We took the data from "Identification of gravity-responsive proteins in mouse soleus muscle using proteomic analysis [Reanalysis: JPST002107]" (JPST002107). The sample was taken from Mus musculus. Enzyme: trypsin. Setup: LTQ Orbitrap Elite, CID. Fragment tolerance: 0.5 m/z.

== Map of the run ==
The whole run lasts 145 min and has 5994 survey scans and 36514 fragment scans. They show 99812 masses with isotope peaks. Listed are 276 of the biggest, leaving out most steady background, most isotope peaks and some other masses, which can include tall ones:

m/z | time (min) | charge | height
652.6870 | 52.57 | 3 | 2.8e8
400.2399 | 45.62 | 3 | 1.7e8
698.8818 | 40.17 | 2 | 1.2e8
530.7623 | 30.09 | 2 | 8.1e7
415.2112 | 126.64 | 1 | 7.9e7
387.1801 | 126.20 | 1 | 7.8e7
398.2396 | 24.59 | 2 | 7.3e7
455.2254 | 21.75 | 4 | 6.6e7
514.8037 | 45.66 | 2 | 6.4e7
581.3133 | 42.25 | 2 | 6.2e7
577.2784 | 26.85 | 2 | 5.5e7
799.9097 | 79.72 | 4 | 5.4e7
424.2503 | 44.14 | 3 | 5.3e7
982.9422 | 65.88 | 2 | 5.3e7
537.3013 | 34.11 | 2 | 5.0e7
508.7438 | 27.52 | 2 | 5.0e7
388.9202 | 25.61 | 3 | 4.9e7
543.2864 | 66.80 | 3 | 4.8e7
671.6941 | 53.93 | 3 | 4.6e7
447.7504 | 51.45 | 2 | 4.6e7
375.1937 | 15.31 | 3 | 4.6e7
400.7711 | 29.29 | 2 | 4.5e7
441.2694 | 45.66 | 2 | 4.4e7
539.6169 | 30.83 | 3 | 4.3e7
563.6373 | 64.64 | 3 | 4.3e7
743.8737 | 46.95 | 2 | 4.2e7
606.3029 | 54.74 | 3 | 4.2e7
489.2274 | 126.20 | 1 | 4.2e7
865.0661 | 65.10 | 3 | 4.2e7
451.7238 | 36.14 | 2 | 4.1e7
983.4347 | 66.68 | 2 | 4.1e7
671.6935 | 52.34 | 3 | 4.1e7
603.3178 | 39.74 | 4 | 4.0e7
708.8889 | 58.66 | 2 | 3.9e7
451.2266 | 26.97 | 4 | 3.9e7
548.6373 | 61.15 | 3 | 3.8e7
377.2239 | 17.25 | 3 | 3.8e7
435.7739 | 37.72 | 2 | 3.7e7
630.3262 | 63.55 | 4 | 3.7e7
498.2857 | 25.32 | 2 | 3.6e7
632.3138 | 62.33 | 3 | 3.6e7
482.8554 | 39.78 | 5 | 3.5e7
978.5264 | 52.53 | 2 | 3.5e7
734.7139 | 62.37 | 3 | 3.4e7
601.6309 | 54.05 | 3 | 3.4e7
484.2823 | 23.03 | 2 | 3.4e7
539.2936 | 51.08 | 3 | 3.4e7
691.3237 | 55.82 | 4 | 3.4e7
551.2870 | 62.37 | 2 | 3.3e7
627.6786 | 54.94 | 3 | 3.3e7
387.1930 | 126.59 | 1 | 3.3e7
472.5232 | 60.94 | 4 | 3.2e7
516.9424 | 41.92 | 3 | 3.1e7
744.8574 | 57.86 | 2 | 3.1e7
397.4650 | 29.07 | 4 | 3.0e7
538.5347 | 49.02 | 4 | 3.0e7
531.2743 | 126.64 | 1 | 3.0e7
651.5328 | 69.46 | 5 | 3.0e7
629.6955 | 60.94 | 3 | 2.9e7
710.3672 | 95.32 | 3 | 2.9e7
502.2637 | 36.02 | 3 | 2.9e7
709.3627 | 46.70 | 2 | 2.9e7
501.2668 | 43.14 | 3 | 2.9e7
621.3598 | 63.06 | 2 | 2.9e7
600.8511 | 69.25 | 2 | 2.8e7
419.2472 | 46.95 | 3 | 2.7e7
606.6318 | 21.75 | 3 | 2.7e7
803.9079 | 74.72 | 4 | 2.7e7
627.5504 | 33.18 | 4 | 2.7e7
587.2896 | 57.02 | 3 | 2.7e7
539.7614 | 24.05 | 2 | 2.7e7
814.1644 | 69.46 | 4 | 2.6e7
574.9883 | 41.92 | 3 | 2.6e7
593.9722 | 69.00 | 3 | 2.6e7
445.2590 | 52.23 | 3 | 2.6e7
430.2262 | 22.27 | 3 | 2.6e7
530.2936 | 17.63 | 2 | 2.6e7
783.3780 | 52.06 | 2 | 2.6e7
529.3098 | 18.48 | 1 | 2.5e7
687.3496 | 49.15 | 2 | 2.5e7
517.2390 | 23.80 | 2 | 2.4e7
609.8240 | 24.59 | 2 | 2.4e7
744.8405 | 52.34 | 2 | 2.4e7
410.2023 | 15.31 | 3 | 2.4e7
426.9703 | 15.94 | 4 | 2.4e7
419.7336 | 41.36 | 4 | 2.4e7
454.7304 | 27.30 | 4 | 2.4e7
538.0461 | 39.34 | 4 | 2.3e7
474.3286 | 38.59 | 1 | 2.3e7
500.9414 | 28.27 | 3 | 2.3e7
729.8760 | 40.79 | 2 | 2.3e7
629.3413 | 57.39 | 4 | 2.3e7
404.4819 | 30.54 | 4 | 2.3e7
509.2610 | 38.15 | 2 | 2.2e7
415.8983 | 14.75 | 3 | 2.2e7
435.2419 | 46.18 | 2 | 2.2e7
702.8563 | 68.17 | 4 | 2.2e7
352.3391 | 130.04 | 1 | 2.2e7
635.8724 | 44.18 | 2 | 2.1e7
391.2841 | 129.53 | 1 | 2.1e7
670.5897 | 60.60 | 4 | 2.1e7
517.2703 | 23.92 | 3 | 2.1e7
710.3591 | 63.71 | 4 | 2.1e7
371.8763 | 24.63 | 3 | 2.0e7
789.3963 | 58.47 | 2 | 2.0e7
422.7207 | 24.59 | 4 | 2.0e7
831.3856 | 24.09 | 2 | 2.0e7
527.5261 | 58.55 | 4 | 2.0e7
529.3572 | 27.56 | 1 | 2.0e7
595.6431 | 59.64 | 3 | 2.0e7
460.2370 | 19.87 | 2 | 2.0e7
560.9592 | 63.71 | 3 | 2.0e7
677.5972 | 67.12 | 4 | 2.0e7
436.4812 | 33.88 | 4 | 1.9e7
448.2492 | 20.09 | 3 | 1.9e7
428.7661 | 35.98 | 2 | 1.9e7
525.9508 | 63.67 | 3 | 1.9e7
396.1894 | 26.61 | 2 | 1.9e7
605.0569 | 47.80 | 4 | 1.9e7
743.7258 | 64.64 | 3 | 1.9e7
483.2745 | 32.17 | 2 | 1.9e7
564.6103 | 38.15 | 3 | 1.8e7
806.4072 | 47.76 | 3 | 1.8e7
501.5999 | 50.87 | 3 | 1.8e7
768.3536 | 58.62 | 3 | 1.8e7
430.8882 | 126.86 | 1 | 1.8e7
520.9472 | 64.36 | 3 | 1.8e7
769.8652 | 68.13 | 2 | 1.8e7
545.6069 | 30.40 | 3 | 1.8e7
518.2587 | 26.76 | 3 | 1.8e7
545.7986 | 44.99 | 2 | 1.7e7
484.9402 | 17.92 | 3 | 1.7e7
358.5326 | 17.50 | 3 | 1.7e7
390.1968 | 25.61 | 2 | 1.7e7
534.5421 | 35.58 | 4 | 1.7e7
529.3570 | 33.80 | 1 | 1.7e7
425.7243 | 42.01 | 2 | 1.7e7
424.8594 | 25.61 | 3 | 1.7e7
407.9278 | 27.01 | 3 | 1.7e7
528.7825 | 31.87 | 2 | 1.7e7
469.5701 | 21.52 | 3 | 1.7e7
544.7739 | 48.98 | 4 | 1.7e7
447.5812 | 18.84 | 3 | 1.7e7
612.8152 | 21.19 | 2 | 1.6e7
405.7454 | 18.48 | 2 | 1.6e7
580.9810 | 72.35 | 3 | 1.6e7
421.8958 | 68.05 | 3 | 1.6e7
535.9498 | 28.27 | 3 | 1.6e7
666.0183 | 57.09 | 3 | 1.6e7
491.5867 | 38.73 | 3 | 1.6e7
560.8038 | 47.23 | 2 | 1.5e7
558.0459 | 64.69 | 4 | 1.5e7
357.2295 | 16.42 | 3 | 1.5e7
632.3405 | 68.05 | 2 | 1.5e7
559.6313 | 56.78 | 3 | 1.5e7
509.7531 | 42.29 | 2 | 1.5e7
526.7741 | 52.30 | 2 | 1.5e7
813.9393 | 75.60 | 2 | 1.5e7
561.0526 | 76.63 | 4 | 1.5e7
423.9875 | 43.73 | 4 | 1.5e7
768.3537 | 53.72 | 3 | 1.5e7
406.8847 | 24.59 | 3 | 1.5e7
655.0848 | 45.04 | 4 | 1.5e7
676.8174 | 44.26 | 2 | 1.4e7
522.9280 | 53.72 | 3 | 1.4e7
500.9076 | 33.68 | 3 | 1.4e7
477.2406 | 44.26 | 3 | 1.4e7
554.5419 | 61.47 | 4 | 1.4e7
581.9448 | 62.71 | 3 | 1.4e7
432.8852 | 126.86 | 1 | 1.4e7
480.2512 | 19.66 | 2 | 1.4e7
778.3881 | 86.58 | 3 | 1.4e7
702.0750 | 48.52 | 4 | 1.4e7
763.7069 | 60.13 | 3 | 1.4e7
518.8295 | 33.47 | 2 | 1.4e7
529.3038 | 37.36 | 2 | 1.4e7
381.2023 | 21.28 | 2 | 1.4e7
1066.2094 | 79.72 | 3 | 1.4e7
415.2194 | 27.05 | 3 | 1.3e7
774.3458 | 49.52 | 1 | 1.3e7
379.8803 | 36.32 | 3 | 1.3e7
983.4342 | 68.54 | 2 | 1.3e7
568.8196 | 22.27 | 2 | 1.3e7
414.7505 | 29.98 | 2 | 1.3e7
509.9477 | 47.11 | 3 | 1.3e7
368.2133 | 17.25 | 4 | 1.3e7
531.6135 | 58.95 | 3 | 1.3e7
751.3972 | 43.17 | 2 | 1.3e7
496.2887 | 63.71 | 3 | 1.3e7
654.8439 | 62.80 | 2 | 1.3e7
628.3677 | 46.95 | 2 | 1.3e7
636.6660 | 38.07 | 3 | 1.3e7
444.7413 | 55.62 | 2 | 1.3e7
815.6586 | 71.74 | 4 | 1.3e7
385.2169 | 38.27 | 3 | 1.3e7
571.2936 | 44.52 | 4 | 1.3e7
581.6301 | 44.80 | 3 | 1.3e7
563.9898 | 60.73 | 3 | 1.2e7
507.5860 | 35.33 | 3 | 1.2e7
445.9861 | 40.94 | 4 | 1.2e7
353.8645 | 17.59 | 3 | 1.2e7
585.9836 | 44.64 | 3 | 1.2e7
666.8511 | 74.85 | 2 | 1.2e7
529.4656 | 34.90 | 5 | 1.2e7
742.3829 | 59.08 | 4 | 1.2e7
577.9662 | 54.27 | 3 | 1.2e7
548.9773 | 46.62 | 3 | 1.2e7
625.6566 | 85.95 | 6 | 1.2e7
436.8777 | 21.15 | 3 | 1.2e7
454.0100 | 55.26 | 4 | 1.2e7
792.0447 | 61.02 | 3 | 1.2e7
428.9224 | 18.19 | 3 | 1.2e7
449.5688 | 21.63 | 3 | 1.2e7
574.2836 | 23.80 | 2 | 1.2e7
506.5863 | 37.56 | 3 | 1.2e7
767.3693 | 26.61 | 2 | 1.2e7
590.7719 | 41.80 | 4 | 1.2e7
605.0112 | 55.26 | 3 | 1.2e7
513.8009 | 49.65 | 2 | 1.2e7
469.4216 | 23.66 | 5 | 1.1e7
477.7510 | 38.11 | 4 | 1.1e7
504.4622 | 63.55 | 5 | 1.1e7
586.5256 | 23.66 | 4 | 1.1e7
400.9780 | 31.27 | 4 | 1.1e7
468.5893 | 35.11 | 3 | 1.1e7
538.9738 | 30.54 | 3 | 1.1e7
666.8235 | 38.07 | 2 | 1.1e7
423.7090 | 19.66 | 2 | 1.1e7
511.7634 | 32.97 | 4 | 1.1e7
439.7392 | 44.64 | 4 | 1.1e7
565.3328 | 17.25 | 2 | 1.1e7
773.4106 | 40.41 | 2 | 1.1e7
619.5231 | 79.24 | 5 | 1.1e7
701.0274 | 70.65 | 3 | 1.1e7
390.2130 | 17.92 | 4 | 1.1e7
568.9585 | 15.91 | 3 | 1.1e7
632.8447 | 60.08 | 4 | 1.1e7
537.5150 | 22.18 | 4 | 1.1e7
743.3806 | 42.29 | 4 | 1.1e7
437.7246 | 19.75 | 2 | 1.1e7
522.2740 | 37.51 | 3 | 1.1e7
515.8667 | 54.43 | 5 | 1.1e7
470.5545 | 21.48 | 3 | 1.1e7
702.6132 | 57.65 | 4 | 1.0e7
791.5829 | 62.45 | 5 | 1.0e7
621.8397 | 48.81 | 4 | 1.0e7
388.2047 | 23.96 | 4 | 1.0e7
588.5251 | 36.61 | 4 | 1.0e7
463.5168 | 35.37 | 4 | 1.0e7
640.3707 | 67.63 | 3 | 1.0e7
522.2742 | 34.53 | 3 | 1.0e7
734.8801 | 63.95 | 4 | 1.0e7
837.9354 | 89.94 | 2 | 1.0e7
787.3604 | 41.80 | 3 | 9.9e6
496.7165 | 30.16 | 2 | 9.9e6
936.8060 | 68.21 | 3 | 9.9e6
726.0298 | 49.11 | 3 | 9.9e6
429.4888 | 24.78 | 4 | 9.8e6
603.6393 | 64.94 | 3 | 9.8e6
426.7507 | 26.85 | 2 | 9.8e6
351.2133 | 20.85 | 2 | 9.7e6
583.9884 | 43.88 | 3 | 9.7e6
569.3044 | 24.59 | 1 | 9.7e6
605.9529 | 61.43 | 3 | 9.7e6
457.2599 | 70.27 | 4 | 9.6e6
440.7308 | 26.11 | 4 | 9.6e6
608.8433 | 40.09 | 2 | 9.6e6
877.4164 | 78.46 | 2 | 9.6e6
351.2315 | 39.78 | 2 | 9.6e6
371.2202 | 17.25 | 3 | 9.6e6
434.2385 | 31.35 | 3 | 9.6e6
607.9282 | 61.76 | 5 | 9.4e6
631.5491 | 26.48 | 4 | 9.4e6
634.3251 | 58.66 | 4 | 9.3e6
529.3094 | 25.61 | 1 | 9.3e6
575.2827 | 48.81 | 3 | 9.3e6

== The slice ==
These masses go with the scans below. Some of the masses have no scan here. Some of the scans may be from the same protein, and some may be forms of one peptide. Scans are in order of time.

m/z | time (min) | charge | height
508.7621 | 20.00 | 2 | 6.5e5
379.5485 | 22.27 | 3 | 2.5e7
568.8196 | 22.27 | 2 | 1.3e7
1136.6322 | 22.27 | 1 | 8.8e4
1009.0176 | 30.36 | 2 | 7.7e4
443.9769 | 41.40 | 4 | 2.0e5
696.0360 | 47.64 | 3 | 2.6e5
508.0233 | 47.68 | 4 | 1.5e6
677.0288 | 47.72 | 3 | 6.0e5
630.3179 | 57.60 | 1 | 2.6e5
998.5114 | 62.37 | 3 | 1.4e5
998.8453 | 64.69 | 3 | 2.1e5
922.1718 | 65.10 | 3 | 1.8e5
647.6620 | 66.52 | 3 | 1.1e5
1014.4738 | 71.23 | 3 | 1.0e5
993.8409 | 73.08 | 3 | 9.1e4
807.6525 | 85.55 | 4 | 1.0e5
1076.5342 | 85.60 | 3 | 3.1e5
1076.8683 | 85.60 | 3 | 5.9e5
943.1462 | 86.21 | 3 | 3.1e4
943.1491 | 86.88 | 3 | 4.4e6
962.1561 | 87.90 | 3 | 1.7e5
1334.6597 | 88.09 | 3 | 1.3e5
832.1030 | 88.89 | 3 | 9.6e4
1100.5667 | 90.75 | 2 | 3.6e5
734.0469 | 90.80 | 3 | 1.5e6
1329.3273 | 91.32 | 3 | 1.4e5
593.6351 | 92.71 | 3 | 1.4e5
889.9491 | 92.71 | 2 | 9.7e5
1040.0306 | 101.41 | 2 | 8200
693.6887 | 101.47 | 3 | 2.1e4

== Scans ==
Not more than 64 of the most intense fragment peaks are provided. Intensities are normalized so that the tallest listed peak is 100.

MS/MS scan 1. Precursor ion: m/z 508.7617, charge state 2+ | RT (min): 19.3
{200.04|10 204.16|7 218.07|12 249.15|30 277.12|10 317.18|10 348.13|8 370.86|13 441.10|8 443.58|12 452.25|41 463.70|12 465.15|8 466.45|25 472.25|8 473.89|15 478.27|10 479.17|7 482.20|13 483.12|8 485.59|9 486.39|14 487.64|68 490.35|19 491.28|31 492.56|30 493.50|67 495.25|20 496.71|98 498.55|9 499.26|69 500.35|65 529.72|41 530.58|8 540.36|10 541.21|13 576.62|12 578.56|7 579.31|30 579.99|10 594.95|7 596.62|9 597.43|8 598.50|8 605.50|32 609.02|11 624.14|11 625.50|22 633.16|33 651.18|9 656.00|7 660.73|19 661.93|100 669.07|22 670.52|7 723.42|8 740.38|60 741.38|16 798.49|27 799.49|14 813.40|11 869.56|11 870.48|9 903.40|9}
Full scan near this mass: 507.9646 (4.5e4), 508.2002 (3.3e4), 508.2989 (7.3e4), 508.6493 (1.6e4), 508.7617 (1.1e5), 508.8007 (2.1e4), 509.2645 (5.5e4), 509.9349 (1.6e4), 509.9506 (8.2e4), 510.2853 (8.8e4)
Ranking: {"LYDNH[Carbamidomethyl]LGK": "70%"}
Ions assigned:
499.26  precursor-18^2+
740.38  y6
452.25  y7^2+
249.15  a2
625.50  y5
741.38  y6 13C
370.86  y6^2+
813.40  b6
277.12  b2
317.18  y3
903.40  y7
723.42  y6-17
204.16  y2

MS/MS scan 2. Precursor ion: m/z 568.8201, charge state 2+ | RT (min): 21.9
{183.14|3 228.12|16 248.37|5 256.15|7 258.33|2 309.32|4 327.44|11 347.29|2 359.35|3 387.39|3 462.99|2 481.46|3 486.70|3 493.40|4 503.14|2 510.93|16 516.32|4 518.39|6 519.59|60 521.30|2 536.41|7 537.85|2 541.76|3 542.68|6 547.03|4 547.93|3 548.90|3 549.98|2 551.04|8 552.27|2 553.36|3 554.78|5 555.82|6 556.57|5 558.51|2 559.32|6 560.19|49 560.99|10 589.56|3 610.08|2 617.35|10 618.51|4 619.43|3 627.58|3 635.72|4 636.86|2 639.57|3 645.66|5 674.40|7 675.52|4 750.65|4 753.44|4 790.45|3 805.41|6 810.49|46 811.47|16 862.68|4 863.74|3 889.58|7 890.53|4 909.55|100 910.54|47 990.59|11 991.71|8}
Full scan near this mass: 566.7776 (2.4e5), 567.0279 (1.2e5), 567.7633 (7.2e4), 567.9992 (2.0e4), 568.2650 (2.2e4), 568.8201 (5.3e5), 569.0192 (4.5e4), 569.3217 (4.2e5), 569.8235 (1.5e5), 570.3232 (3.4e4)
Ranking: {"VKVGNEYVTK": "99%"}
Ions assigned:
909.55  y8
519.59  y9^2+
560.19  precursor-18^2+
910.54  y8 13C
810.49  y7
228.12  b2
811.47  y7 13C
327.44  b3
990.59  b9
991.71  b9 13C
889.58  b8
248.37  y2
753.44  y6
309.32  b3-18
890.53  b8 13C
493.40  y4-17
790.45  b7
347.29  y3

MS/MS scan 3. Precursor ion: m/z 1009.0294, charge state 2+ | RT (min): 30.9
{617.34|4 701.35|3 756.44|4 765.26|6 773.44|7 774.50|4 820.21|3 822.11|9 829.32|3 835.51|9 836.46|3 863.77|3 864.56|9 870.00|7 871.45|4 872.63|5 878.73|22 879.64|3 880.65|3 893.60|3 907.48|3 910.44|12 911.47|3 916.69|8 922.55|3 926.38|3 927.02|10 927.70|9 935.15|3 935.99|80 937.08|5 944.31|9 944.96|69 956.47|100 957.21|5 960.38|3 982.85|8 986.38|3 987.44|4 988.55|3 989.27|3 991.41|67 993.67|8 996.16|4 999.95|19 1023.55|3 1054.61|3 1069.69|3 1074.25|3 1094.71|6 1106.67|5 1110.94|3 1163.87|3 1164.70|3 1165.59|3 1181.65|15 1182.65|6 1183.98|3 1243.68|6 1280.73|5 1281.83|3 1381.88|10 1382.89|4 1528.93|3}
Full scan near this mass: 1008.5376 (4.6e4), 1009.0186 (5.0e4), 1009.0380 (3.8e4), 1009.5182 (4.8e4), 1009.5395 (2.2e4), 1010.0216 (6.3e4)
Ranking: {"KGSSFQTVSALHRENLN[Deamidated]K": "60%", "KGSSFQTVSALHREN[Deamidated]LNK": "20%", "KGSSFQ[Deamidated]TVSALHRENLNK": "10%"}
Same sequence; the site is what is uncertain.
Ions assigned for the first candidate:
935.99  b17^2+ or y17-18^2+
944.96  y17^2+
878.73  b16^2+
999.95  precursor-18^2+
1381.88  b13-18
927.02  b17-18^2+
822.11  b15^2+
835.51  b8
993.67  b10
1243.68  b12
1106.67  b11
617.34  b6-18
836.46  b8 13C
893.60  y7-18
1528.93  b14
1165.59  y10-17
922.55  b9

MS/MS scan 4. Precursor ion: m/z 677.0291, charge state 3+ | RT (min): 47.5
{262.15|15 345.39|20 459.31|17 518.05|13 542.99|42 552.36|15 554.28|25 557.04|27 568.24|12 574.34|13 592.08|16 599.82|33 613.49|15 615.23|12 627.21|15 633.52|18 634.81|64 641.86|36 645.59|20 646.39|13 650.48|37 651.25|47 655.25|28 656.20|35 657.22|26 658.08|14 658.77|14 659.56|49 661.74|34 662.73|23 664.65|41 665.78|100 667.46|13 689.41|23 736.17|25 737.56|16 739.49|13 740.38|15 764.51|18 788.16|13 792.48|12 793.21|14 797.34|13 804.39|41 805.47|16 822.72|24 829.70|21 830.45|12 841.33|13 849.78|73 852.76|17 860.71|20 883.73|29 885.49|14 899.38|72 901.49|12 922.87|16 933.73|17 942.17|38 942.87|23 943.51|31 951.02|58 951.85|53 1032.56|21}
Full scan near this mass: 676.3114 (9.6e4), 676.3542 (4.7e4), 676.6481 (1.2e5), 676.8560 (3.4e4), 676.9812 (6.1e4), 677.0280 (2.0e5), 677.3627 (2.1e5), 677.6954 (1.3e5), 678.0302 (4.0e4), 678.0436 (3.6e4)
Ranking: {"KGAEKLLGSLDIDHNQYK": "99%"}
Ions assigned:
951.02  y17^2+
804.39  y6
942.17  b17^2+
557.04  b11^2+
822.72  y14^2+
689.41  y5
1032.56  y8
860.71  b16^2+
345.39  y5^2+
645.59  y11^2+
459.31  y7^2+
922.87  y16^2+
805.47  y6 13C
627.21  b6
740.38  b7
552.36  y4
613.49  b12^2+
797.34  b8
739.49  b14^2+

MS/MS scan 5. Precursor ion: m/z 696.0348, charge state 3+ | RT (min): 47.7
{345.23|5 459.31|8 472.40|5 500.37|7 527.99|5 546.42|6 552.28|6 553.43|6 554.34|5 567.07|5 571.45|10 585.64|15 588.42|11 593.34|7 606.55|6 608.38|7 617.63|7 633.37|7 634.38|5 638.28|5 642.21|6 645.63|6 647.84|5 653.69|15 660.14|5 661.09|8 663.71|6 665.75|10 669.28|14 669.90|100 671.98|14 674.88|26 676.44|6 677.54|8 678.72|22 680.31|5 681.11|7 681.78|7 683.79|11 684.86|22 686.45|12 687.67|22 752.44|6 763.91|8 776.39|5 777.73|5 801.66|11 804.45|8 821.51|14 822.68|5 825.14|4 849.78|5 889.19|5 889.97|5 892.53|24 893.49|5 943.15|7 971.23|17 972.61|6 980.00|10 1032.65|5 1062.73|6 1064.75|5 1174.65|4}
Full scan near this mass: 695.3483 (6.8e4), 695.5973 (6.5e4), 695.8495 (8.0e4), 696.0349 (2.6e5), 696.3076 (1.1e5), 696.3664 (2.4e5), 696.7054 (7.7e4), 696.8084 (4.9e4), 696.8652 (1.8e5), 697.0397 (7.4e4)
Ranking: {"[Carbamidomethyl]-KGAEKLLGSLDIDHNQYK": "20%", "K[Carbamidomethyl]GAEKLLGSLDIDHNQYK": "20%", "KGAEK[Carbamidomethyl]LLGSLDIDHNQYK": "20%", "KGAE[Carbamidomethyl]KLLGSLDIDHNQYK": "10%"}
Same sequence; the site is what is uncertain.
Ions assigned for the first candidate:
585.64  b11^2+
571.45  b5
804.45  y6
552.28  y4
645.63  y11^2+
889.19  b16^2+
527.99  b10^2+
1032.65  y8
825.14  b15^2+

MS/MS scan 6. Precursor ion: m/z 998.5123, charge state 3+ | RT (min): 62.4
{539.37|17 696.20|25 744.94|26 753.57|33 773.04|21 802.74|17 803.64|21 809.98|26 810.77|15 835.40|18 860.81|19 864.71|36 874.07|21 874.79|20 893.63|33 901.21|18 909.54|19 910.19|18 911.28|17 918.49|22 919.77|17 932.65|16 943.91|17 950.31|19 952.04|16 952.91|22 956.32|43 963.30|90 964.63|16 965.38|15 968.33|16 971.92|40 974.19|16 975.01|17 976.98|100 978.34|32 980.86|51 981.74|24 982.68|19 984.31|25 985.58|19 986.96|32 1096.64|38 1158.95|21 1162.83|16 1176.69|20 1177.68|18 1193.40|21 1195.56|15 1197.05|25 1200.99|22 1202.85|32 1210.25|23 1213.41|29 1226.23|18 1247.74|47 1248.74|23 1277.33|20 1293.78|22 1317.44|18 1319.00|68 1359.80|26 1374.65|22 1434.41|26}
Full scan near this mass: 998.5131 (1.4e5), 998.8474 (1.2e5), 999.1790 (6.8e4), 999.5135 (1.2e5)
Ranking: {"[Carbamidomethyl]-KALQEAHQQALDDLQAEEDKVNTLTK": "45%", "K[Carbamidomethyl]ALQEAHQQALDDLQAEEDKVNTLTK": "15%", "KALQEAH[Carbamidomethyl]QQALDDLQAEEDKVNTLTK": "10%"}
Same sequence; the site is what is uncertain.
Ions assigned for the first candidate:
963.30  b8
1247.74  y11
753.57  b13^2+
809.98  b14^2+
696.20  b12^2+
918.49  y8
803.64  y7
874.07  b15^2+
1176.69  y10
909.54  b16^2+
1317.44  b23^2+
835.40  b7
1177.68  y10 13C
802.74  y14^2+
952.04  y17^2+
974.19  b17^2+

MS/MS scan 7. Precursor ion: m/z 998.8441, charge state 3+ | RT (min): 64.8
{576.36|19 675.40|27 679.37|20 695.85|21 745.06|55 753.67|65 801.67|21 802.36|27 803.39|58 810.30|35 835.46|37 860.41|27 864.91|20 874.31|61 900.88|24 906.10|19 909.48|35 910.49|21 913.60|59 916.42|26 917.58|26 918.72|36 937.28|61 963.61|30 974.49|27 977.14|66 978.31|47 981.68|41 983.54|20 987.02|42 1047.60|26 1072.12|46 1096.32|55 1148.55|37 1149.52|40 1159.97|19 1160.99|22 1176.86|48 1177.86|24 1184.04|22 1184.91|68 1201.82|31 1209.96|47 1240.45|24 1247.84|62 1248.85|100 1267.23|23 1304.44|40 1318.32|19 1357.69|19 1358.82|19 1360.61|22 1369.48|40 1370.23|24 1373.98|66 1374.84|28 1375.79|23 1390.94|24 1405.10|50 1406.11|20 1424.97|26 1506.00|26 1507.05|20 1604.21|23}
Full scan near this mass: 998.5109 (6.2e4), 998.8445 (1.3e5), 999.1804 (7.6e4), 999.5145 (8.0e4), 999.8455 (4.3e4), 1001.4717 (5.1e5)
Ranking: {"K[Carboxymethyl]ALQEAHQQALDDLQAEEDKVNTLTK": "70%"}
Ions assigned:
1248.85  y22^2+
1247.84  y11
937.28  y25^3+
913.60  y24^3+
803.39  y7
745.06  y13^2+
1405.10  y25^2+
1176.86  y10
1369.48  y24^2+
1148.55  y20^2+
918.72  y8
974.49  b17^2+
860.41  y15^2+
675.40  y6
1047.60  y9
1424.97  b25^2+
1177.86  y10 13C
1267.23  b22^2+
1160.99  b20^2+
576.36  y5

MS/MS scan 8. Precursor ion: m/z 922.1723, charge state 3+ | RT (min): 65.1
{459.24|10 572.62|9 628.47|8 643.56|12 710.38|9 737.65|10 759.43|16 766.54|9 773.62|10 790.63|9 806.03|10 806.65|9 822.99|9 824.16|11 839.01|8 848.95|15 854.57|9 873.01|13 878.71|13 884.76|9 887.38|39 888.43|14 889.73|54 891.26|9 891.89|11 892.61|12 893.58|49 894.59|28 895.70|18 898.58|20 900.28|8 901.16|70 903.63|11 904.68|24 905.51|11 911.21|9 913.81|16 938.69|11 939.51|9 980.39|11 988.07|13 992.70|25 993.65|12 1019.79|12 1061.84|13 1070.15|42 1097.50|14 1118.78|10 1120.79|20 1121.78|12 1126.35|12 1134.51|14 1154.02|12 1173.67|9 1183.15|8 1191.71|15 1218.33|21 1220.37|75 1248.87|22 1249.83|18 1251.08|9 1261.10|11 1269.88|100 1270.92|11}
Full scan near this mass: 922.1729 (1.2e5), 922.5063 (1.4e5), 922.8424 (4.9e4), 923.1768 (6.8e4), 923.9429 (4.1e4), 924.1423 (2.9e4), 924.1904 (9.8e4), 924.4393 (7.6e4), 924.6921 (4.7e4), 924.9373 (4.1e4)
Ranking: {"VKVGNEYVTKGQNVQQVSYAIGALAK": "99%"}
Ions assigned:
889.73  b8
893.58  y9
887.38  b16^2+
894.59  y9 13C
992.70  y10
1248.87  y12
1120.79  y11
1249.83  y12 13C
1134.51  y21^2+
1097.50  b20^2+
1061.84  b19^2+
993.65  y10 13C
1121.78  y11 13C
643.56  y7
1154.02  b21^2+
938.69  y18^2+
824.16  y16^2+
980.39  b18^2+
1118.78  b10
459.24  y5
790.63  b7
806.65  y8
572.62  y6
822.99  b15^2+

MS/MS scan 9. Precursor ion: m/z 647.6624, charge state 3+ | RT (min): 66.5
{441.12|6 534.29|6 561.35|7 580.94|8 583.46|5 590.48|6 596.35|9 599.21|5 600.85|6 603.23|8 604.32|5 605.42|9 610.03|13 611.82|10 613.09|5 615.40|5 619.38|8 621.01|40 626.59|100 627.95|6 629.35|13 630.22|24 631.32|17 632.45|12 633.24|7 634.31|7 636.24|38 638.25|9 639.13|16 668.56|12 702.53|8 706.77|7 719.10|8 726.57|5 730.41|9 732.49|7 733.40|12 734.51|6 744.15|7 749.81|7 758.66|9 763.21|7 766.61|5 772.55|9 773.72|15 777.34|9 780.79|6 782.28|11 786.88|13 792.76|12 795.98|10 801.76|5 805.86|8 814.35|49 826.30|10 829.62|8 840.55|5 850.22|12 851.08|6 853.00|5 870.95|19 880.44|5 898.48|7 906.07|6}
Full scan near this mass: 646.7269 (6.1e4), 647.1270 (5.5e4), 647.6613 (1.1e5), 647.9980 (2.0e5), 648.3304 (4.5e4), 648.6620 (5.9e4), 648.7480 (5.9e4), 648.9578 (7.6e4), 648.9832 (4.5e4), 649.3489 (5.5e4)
Ranking: {"NSIYKLTGAIM[Oxidation]HFGNMK": "98%"}
Ions assigned:
814.35  y14^2+
870.95  y15^2+
668.56  y12^2+
733.40  y6
611.82  y11^2+
596.35  y5
561.35  y10^2+
732.49  y13^2+
734.51  y6 13C
880.44  y7

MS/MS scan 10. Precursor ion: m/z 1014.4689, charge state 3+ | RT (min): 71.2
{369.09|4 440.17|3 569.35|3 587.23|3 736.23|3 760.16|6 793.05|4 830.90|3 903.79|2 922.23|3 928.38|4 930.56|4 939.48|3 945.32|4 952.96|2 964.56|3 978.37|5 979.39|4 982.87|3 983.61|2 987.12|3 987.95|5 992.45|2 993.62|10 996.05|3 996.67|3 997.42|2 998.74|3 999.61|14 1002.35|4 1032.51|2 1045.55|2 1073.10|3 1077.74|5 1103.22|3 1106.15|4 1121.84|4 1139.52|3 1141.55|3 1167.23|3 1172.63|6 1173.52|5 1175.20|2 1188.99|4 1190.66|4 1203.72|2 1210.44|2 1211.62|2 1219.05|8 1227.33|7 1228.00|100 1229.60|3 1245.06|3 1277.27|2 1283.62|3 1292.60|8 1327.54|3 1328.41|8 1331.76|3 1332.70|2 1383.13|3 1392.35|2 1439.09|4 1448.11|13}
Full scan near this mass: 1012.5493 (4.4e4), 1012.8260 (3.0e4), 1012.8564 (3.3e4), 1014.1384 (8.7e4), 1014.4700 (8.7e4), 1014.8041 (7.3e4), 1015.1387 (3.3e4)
Ranking: unidentified

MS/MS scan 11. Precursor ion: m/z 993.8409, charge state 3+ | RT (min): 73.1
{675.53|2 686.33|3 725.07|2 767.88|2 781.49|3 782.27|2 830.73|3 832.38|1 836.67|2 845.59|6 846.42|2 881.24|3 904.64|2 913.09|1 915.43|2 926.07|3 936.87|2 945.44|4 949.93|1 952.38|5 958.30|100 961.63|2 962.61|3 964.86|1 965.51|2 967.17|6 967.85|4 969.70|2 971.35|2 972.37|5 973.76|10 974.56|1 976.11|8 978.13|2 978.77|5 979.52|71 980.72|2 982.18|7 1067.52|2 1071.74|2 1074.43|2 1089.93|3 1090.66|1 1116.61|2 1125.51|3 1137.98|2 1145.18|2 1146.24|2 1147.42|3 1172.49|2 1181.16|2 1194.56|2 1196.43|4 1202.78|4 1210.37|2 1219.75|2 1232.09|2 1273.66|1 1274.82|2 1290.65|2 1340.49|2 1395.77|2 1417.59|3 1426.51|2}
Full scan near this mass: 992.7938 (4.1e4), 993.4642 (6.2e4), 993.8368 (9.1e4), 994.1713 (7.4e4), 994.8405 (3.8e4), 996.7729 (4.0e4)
Ranking: {"KALQEAHQQALDDLQAEEDK[Carbamyl]VNTLTK": "35%"}
Ions assigned:
973.76  y17^2+
845.59  b15^2+
781.49  b14^2+
961.63  y8
725.07  b13^2+
1290.65  y11

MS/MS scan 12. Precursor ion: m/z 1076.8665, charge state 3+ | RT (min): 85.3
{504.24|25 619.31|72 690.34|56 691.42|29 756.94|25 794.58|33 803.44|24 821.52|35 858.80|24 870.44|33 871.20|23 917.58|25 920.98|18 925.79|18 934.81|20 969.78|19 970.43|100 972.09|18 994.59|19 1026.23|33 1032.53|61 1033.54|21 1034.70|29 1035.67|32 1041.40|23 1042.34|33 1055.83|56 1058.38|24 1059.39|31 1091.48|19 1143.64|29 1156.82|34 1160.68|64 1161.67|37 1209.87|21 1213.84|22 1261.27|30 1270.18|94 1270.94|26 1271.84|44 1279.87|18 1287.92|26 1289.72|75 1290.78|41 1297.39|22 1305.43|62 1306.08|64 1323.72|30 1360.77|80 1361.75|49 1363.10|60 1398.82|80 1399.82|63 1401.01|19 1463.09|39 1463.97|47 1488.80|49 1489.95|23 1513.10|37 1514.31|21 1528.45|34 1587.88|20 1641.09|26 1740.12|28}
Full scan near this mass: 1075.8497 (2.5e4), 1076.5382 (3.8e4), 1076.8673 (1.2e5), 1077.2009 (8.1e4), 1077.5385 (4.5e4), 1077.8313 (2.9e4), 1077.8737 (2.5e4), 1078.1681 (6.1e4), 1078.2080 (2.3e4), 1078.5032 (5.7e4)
Ranking: {"MVSLLQEKNDLQLQVQAEQDNLADAEER isolated at M+1": "25%", "MVSLLQEKN[Deamidated]DLQLQVQAEQDNLADAEER": "20%", "MVSLLQ[Deamidated]EKNDLQLQVQAEQDNLADAEER": "15%", "MVSLLQEKNDLQ[Deamidated]LQVQAEQDNLADAEER": "10%"}
Ions assigned for the first candidate:
970.43  b17^2+
1360.77  y12
1289.72  y11
619.31  y5
1160.68  y10
1305.43  b23^2+
1032.53  y9
1363.10  b24^2+
690.34  y6
1361.75  y12 13C
1488.80  y13
1271.84  b11
1290.78  y11 13C
1463.09  b26^2+
1513.10  b13
1161.67  y10 13C
794.58  y14^2+
870.44  b15^2+
1035.67  y18^2+
1034.70  b18^2+
691.42  y6 13C
1143.64  y10-17
1740.12  b15
1641.09  b14
917.58  y8
756.94  b13^2+
504.24  y4
858.80  y15^2+
803.44  y7
1489.95  y13 13C
1033.54  y9 13C
934.81  b16^2+
1587.88  y14
925.79  b16-18^2+

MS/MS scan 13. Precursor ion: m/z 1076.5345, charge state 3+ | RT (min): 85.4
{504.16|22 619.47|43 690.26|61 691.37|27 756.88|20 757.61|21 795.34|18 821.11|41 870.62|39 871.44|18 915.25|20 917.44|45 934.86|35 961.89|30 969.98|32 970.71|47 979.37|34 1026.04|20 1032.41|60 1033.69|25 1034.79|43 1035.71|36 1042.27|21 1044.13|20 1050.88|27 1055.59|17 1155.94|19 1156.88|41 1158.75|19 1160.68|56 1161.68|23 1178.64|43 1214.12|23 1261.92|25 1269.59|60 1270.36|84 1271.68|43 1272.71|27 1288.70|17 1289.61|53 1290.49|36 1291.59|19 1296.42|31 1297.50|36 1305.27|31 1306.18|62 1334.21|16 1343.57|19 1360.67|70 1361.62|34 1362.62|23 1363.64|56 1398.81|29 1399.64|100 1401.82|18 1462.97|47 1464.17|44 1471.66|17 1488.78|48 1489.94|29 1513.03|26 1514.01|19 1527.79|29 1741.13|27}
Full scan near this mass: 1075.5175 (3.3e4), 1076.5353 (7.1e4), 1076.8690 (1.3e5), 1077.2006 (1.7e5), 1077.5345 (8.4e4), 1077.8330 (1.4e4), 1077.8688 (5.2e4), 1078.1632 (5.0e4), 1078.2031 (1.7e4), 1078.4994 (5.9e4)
Ranking: {"MVSLLQEKNDLQLQVQAEQDNLADAEER": "99%"}
Ions assigned:
1399.64  b12 or y24^2+
1360.67  y12
690.26  y6
1032.41  y9
1269.59  b22^2+
1160.68  y10
1289.61  y11
1488.78  y13
1462.97  b26^2+
917.44  y8
1271.68  b11
619.47  y5
1034.79  b18^2+
821.11  b14^2+
870.62  b15^2+
1290.49  y11 13C
934.86  b16^2+
1361.62  y12 13C
979.37  y17^2+
969.98  b17^2+
1305.27  b23^2+
1489.94  y13 13C
1272.71  b11 13C
691.37  y6 13C
1513.03  b13
1161.68  y10 13C
1214.12  y21^2+
504.16  y4
756.88  b13^2+
915.25  y16^2+
1514.01  b13 13C
1343.57  y12-17
1155.94  b20^2+
1158.75  b10
1471.66  y13-17

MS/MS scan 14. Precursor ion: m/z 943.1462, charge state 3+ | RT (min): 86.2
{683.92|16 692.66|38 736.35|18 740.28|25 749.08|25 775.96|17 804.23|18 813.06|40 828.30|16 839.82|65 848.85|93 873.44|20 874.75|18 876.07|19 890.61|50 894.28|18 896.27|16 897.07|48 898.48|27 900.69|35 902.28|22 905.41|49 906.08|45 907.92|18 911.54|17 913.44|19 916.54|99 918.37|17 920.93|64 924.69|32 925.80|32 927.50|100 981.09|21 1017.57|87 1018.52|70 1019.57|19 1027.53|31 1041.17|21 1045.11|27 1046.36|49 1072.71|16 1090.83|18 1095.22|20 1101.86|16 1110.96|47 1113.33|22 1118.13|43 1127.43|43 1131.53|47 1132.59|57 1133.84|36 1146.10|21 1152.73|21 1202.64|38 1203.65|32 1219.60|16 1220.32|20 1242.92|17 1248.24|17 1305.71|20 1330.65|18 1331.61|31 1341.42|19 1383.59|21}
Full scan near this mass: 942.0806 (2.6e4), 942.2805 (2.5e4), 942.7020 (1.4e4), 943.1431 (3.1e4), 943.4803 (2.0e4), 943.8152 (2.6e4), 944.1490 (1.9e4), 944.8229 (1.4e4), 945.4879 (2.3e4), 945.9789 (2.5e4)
Ranking: {"DQTPGKGTLEDQIIQANPALEAFGNAK isolated at M+1": "75%"}
Ions assigned:
848.85  b16^2+
1017.57  y10
1018.52  y10 13C
1046.36  b20^2+
905.41  b17^2+
1131.53  y11
1110.96  b21^2+
813.06  b15^2+
1202.64  y12
692.66  b13^2+
900.69  y17^2+
1203.65  y12 13C
1027.53  b10
898.48  b9
749.08  b14^2+
1383.59  b13
1146.10  b22^2+
1330.65  y13
736.35  y7
1248.24  b24^2+
828.30  y24^3+
1219.60  b23^2+

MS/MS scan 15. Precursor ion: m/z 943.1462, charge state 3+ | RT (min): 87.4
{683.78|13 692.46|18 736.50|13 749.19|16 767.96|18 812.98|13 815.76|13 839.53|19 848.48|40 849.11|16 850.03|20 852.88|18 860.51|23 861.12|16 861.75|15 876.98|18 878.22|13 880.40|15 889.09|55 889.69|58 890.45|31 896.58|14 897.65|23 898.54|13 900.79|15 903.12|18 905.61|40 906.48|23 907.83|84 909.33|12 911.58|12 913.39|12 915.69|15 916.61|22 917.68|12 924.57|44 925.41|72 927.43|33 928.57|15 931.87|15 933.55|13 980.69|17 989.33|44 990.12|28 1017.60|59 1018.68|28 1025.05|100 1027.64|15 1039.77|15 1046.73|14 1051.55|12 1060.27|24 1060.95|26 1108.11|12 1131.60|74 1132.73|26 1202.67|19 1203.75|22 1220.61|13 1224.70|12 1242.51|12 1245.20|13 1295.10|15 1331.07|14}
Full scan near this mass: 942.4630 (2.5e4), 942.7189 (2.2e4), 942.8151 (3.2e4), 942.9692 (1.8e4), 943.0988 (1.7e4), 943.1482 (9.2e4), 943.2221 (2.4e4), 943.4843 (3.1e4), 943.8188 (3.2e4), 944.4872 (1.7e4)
Ranking: {"DQTPGKGTLEDQIIQANPALEAFGNAK isolated at M+1": "80%"}
Ions assigned:
1131.60  y11
1017.60  y10
989.33  b19^2+
848.48  b16^2+
905.61  b17^2+
1018.68  y10 13C
1132.73  y11 13C
1202.67  y12
692.46  b13^2+
749.19  b14^2+
900.79  y17^2+
1027.64  b10
812.98  b15^2+
736.50  y7

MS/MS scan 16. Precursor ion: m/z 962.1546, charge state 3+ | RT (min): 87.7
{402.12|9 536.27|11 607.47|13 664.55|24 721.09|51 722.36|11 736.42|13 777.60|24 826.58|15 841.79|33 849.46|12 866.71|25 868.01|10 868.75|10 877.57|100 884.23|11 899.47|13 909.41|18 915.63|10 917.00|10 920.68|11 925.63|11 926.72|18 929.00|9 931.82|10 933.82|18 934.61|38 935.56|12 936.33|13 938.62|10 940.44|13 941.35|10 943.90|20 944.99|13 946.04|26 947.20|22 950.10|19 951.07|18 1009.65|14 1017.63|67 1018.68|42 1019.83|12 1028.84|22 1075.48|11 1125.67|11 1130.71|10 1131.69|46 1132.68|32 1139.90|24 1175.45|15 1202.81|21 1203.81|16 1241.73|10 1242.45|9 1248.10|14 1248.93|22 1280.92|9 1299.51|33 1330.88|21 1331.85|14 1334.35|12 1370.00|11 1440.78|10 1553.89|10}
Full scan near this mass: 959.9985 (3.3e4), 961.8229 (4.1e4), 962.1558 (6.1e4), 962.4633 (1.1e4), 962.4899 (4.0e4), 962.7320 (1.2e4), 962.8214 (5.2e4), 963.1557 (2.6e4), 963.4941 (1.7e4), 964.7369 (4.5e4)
Ranking: {"DQTPGK[Carboxymethyl]GTLEDQIIQANPALEAFGNAK": "50%"}
Ions assigned:
877.57  b16^2+
1017.63  y10
1131.69  y11
934.61  b17^2+
841.79  b15^2+ or y24-18^3+
1132.68  y11 13C
1139.90  b21^2+
1248.93  b23^2+
1202.81  y12
1330.88  y13
1203.81  y12 13C
1175.45  b22^2+
1009.65  b19-18^2+
1331.85  y13 13C
736.42  y7
607.47  y6
1334.35  b25^2+
849.46  y8
925.63  b17-18^2+
920.68  y9
1075.48  b20^2+
1370.00  b26^2+
536.27  y5
722.36  y14^2+
938.62  b9-18
868.75  b16-18^2+
1130.71  b21-18^2+

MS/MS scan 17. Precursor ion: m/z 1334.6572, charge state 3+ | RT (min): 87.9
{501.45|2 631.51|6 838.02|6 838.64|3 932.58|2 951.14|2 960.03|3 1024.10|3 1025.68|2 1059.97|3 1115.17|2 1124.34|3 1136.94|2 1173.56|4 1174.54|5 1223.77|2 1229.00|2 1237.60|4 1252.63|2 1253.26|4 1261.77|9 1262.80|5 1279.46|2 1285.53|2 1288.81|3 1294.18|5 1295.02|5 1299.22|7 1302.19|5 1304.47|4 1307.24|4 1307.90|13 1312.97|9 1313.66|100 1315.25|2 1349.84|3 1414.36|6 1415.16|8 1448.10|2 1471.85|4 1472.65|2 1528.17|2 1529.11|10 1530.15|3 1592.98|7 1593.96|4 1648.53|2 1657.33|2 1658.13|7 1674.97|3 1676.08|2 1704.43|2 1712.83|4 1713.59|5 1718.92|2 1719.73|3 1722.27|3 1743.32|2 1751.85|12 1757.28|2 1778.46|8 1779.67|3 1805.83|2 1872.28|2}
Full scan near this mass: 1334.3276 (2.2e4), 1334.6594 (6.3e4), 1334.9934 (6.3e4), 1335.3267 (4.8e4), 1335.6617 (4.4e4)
Ranking: {"M[Oxidation]VSLLQEKNDLQLQVQAEQ[Deamidated]DNLADAEERC[Carbamidomethyl]DQLIK": "40%", "M[Oxidation]VSLLQEKNDLQLQVQAEQDN[Deamidated]LADAEERC[Carbamidomethyl]DQLIK": "25%", "M[Oxidation]VSLLQEKNDLQLQVQ[Deamidated]AEQDNLADAEERC[Carbamidomethyl]DQLIK": "15%"}
Same sequence; the site is what is uncertain.
Ions assigned for the first candidate:
1313.66  b23^2+
1529.11  b13 or y26^2+
1261.77  y10
1778.46  y30^2+
1658.13  y28^2+
631.51  y10^2+
838.02  y14^2+
1262.80  y10 13C
1294.18  y22^2+
1174.54  b10
1237.60  y21^2+
1124.34  y19^2+
960.03  y16^2+
1674.97  y14
1722.27  y29^2+
501.45  y4
932.58  y7
1676.08  y14 13C

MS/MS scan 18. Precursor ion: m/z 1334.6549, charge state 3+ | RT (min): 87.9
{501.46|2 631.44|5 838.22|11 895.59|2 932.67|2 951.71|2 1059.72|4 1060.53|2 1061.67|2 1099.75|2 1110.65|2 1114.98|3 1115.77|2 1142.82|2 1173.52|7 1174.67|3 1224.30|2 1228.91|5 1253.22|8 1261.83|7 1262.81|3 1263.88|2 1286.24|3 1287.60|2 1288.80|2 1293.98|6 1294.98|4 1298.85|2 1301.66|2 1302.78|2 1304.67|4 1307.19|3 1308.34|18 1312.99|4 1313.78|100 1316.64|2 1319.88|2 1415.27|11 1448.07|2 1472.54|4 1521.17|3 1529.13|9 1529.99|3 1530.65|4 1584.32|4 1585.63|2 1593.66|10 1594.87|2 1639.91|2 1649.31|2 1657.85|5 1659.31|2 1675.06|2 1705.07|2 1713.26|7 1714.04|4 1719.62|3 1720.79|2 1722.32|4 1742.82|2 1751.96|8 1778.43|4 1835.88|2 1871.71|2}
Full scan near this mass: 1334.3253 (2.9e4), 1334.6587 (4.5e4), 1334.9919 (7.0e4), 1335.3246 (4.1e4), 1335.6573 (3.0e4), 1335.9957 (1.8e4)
Ranking: {"M[Oxidation]VSLLQEKNDLQLQVQAEQ[Deamidated]DNLADAEERC[Carbamidomethyl]DQLIK": "30%", "M[Oxidation]VSLLQEKNDLQLQVQ[Deamidated]AEQDNLADAEERC[Carbamidomethyl]DQLIK": "20%", "M[Oxidation]VSLLQEKNDLQLQVQAEQDN[Deamidated]LADAEERC[Carbamidomethyl]DQLIK": "15%", "M[Oxidation]VSLLQEKNDLQ[Deamidated]LQVQAEQDNLADAEERC[Carbamidomethyl]DQLIK": "10%"}
Same sequence; the site is what is uncertain.
Ions assigned for the first candidate:
1313.78  b23^2+
838.22  y14^2+
1593.66  y27^2+
1529.13  b13 or y26^2+
1261.83  y10
631.44  y10^2+
1228.91  y21-18^2+
1059.72  b9
1472.54  y25^2+
1778.43  y30^2+
1262.81  y10 13C
1061.67  y8
501.46  y4
1639.91  b14-17
1675.06  y14
932.67  y7
1060.53  b9 13C

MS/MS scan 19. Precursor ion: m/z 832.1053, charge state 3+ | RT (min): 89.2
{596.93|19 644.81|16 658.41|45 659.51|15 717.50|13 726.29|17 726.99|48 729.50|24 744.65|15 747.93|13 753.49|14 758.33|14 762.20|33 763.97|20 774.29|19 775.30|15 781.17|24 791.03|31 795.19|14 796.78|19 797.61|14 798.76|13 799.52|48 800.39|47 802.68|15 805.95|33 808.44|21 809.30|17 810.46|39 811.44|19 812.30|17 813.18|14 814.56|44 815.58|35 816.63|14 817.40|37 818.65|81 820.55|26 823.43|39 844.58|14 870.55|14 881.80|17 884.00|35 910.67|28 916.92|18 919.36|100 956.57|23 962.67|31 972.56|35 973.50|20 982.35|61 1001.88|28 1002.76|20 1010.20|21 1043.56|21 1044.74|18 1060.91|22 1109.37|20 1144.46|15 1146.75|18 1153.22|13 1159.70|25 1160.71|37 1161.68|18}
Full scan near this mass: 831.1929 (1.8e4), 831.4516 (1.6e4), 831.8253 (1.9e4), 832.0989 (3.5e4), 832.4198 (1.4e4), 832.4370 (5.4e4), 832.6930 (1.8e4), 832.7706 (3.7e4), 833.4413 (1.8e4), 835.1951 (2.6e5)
Ranking: {"SSLKLLSNLFANYAGADAPADK[Carbamyl]GK": "35%"}
Ions assigned:
919.36  b18^2+
658.41  y6
1160.71  y22^2+
972.56  y10
762.20  b14^2+
729.50  y7 or b7
956.57  b9
1060.91  b21^2+
1043.56  y11
973.50  y10 13C
1044.74  y11 13C
659.51  y6 13C
844.58  y8

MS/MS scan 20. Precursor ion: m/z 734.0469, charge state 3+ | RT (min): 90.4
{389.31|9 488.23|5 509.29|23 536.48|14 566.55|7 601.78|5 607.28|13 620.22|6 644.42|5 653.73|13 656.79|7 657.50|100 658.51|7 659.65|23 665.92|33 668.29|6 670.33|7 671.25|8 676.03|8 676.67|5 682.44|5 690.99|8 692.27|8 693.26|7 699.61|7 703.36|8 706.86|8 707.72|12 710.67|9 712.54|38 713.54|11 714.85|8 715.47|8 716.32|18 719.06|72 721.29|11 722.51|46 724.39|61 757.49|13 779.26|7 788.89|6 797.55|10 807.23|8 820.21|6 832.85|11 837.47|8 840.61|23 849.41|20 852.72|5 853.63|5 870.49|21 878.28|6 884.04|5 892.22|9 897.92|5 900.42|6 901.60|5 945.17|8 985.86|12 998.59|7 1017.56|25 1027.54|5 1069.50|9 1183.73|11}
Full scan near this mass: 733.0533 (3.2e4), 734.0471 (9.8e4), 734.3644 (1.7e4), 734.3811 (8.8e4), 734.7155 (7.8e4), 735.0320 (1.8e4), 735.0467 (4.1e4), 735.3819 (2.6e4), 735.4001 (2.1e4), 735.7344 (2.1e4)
Ranking: {"GTLEDQIIQANPALEAFGNAK": "99%"}
Ions assigned:
722.51  y14^2+
665.92  y13^2+
1017.56  y10
509.29  y10^2+
870.49  b8
849.41  y8
536.48  y5
607.28  y6
757.49  b7
832.85  b16^2+
1183.73  b11
797.55  b15^2+
389.31  y4
1069.50  b10
998.59  b9
779.26  y15^2+
566.55  y11^2+
1027.54  b20^2+
601.78  y12^2+
644.42  b6

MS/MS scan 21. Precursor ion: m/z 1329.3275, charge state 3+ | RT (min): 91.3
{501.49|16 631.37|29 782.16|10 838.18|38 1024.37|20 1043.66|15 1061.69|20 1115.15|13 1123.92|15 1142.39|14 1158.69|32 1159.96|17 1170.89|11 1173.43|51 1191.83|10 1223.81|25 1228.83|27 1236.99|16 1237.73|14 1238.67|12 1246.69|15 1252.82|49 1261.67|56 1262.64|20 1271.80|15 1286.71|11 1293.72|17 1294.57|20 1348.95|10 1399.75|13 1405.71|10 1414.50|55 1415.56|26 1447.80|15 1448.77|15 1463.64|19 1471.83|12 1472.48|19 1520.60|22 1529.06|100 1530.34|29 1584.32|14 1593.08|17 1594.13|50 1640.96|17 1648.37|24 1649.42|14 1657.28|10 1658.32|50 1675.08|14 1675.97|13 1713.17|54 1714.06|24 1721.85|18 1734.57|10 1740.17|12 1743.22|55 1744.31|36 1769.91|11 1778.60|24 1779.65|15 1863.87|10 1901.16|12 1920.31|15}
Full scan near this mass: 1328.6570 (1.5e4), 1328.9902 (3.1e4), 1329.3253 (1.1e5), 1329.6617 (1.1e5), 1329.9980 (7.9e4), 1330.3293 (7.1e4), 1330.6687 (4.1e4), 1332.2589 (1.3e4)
Against scan 13, the neutral mass is about 758.38 Da heavier. The peaks in common include that scan's b10 and b11. Moved by the same mass, divided by the ion's charge: scan 13's y16^2+ to 1294.57 (y22^2+ here).
Ranking: {"MVSLLQEKNDLQLQVQAEQDN[Deamidated]LADAEERC[Carbamidomethyl]DQLIK": "50%", "MVSLLQEKNDLQLQVQAEQ[Deamidated]DNLADAEERC[Carbamidomethyl]DQLIK": "20%", "MVSLLQEKNDLQLQVQ[Deamidated]AEQDNLADAEERC[Carbamidomethyl]DQLIK": "5%"}
Same sequence; the site is what is uncertain.
Ions assigned for the first candidate:
1529.06  y26^2+
1261.67  y10
1743.22  b30^2+
1414.50  y24^2+
1173.43  y20^2+
1252.82  y32^3+
1158.69  b10
631.37  y10^2+
1228.83  y21-18^2+
1223.81  y31^3+
1778.60  y30^2+
1262.64  y10 13C
1024.37  y17^2+
1294.57  y22^2+
1061.69  y8
1472.48  y25^2+
1640.96  b14
501.49  y4
1447.80  y12
1271.80  b11
1448.77  y12 13C
1043.66  b9
1237.73  y21^2+
1399.75  b12
1115.15  y19-18^2+
1740.17  b15
1734.57  b30-18^2+
1863.87  b32^2+

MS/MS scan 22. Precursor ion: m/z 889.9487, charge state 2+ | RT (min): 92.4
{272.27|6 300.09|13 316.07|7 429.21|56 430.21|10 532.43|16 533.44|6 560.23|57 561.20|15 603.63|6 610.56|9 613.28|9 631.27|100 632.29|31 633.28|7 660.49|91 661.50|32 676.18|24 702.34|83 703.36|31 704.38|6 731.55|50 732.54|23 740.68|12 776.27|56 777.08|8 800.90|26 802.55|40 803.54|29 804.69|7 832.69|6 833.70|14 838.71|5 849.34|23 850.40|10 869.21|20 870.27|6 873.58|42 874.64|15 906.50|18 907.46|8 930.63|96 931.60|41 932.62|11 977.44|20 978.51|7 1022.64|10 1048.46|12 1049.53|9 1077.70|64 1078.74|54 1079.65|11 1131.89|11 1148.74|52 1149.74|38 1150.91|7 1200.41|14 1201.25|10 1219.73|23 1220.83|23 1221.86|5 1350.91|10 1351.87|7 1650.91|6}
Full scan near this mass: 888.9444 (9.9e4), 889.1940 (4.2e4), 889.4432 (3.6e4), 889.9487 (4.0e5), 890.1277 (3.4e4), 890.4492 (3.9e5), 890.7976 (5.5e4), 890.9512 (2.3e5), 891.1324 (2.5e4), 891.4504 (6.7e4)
Ranking: {"[Acetyl]-ADAEMAAFGAAAPFLRK": "99%"}
Ions assigned:
631.27  b6
930.63  y9
660.49  y5
702.34  b7
1077.70  y10
560.23  b5
429.21  b4
776.27  y15^2+
1078.74  y10 13C
1148.74  y11
731.55  y6
873.58  y8
931.60  y9 13C
802.55  y7
1149.74  y11 13C
661.50  y5 13C
632.29  b6 13C
703.36  b7 13C
676.18  y13^2+
849.34  b8
732.54  y6 13C
1219.73  y12
977.44  b10
906.50  b9
561.20  b5 13C
874.64  y8 13C
833.70  y16^2+
300.09  b3
1048.46  b11
740.68  y14^2+
1350.91  y13
850.40  b8 13C
430.21  b4 13C
610.56  y12^2+
1049.53  b11 13C
613.28  b6-18
907.46  b9 13C
978.51  b10 13C
1351.87  y13 13C
272.27  a3

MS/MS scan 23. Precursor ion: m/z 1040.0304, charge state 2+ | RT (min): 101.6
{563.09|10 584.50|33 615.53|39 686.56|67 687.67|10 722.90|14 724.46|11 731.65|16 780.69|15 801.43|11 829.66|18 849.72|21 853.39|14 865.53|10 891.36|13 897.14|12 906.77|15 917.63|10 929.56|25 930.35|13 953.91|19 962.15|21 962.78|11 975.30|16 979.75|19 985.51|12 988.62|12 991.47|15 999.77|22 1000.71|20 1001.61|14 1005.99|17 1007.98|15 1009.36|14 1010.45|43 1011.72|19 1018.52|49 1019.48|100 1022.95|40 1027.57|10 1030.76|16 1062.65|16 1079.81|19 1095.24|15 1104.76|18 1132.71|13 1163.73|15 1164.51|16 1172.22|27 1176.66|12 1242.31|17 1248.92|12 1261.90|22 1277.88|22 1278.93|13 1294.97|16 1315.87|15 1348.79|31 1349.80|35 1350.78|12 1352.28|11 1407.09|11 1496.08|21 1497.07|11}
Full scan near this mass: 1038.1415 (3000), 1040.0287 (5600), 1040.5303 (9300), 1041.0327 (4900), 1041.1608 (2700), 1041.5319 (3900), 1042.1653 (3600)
Ranking: {"[Carbamyl]-LLSNLFANYAGADAPADKGK": "85%"}
Ions assigned:
686.56  y7
615.53  y6
584.50  b5
1348.79  y14
929.56  y10
1277.88  y13
962.15  y19^2+
1000.71  y11
1079.81  b9
731.65  b6
1062.65  b9-17
1163.73  y12
1001.61  y11 13C
1132.71  b10-18
1278.93  y13 13C
801.43  y8
687.67  y7 13C

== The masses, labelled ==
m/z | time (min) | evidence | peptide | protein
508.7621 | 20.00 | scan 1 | LYDNH[Carbamidomethyl]LGK (uncertain) | Myh7 (or a close relative), if the peptide is right
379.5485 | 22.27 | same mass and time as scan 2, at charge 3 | VKVGNEYVTK | Myh7 (or a close relative)
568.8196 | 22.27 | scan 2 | VKVGNEYVTK | Myh7 (or a close relative)
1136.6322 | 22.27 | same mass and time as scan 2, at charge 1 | VKVGNEYVTK | Myh7 (or a close relative)
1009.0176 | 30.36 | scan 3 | KGSSFQTVSALHRENLN[Deamidated]K (site uncertain) | Myh7 (or a close relative)
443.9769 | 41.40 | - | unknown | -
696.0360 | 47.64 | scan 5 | [Carbamidomethyl]-KGAEKLLGSLDIDHNQYK (only a guess) | Myh7 (or a close relative), if the peptide is right
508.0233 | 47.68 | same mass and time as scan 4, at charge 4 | KGAEKLLGSLDIDHNQYK | Myh7 (or a close relative)
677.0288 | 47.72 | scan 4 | KGAEKLLGSLDIDHNQYK | Myh7 (or a close relative)
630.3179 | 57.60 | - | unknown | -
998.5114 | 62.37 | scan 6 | [Carbamidomethyl]-KALQEAHQQALDDLQAEEDKVNTLTK (only a guess) | Myh7 (or a close relative), if the peptide is right
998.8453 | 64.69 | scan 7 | K[Carboxymethyl]ALQEAHQQALDDLQAEEDKVNTLTK (uncertain) | Myh7 (or a close relative), if the peptide is right
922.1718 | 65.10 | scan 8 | VKVGNEYVTKGQNVQQVSYAIGALAK | Myh7
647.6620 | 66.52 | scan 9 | NSIYKLTGAIM[Oxidation]HFGNMK | Myh7
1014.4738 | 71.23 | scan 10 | unknown | -
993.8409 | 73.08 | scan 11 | KALQEAHQQALDDLQAEEDK[Carbamyl]VNTLTK (only a guess) | Myh7 (or a close relative), if the peptide is right
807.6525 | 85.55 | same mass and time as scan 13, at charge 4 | MVSLLQEKNDLQLQVQAEQDNLADAEER | Myh7
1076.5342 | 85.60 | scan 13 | MVSLLQEKNDLQLQVQAEQDNLADAEER | Myh7
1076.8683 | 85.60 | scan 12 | MVSLLQEKNDLQLQVQAEQDNLADAEER isolated at M+1 (only a guess) | Myh7, if the peptide is right
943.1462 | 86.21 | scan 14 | DQTPGKGTLEDQIIQANPALEAFGNAK isolated at M+1 (uncertain) | Myh7, if the peptide is right
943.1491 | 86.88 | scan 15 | DQTPGKGTLEDQIIQANPALEAFGNAK isolated at M+1 (uncertain) | Myh7, if the peptide is right
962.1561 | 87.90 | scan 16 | DQTPGK[Carboxymethyl]GTLEDQIIQANPALEAFGNAK (uncertain) | Myh7, if the peptide is right
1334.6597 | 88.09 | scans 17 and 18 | M[Oxidation]VSLLQEKNDLQLQVQAEQ[Deamidated]DNLADAEERC[Carbamidomethyl]DQLIK (site uncertain) | Myh7
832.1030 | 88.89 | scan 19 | SSLKLLSNLFANYAGADAPADK[Carbamyl]GK (only a guess) | Myh7, if the peptide is right
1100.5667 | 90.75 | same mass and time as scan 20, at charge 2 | GTLEDQIIQANPALEAFGNAK | Myh7 (or a close relative)
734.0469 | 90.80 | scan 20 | GTLEDQIIQANPALEAFGNAK | Myh7 (or a close relative)
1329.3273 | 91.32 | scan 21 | MVSLLQEKNDLQLQVQAEQDN[Deamidated]LADAEERC[Carbamidomethyl]DQLIK (uncertain) | Myh7, if the peptide is right
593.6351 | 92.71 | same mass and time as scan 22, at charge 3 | [Acetyl]-ADAEMAAFGAAAPFLRK | Myh7
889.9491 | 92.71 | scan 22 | [Acetyl]-ADAEMAAFGAAAPFLRK | Myh7
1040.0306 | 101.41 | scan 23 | [Carbamyl]-LLSNLFANYAGADAPADKGK | Myh7
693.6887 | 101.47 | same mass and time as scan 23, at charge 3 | [Carbamyl]-LLSNLFANYAGADAPADKGK | Myh7

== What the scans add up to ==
- Scans 2, 3, 4, 8, 9, 13, 17, 20, 22 and 23: 10 peptides of Myosin-7 (Myh7, Q91Z83). These scans cover residues 2-18, 214-234, 347-363, 404-429, 616-635, 640-657, 740-757 and 877-910 of its 1935 residues. 4 of the peptides could also come from a close relative. Scans 1, 5, 6, 7, 11, 12, 14, 15, 16, 18, 19 and 21 may belong here too.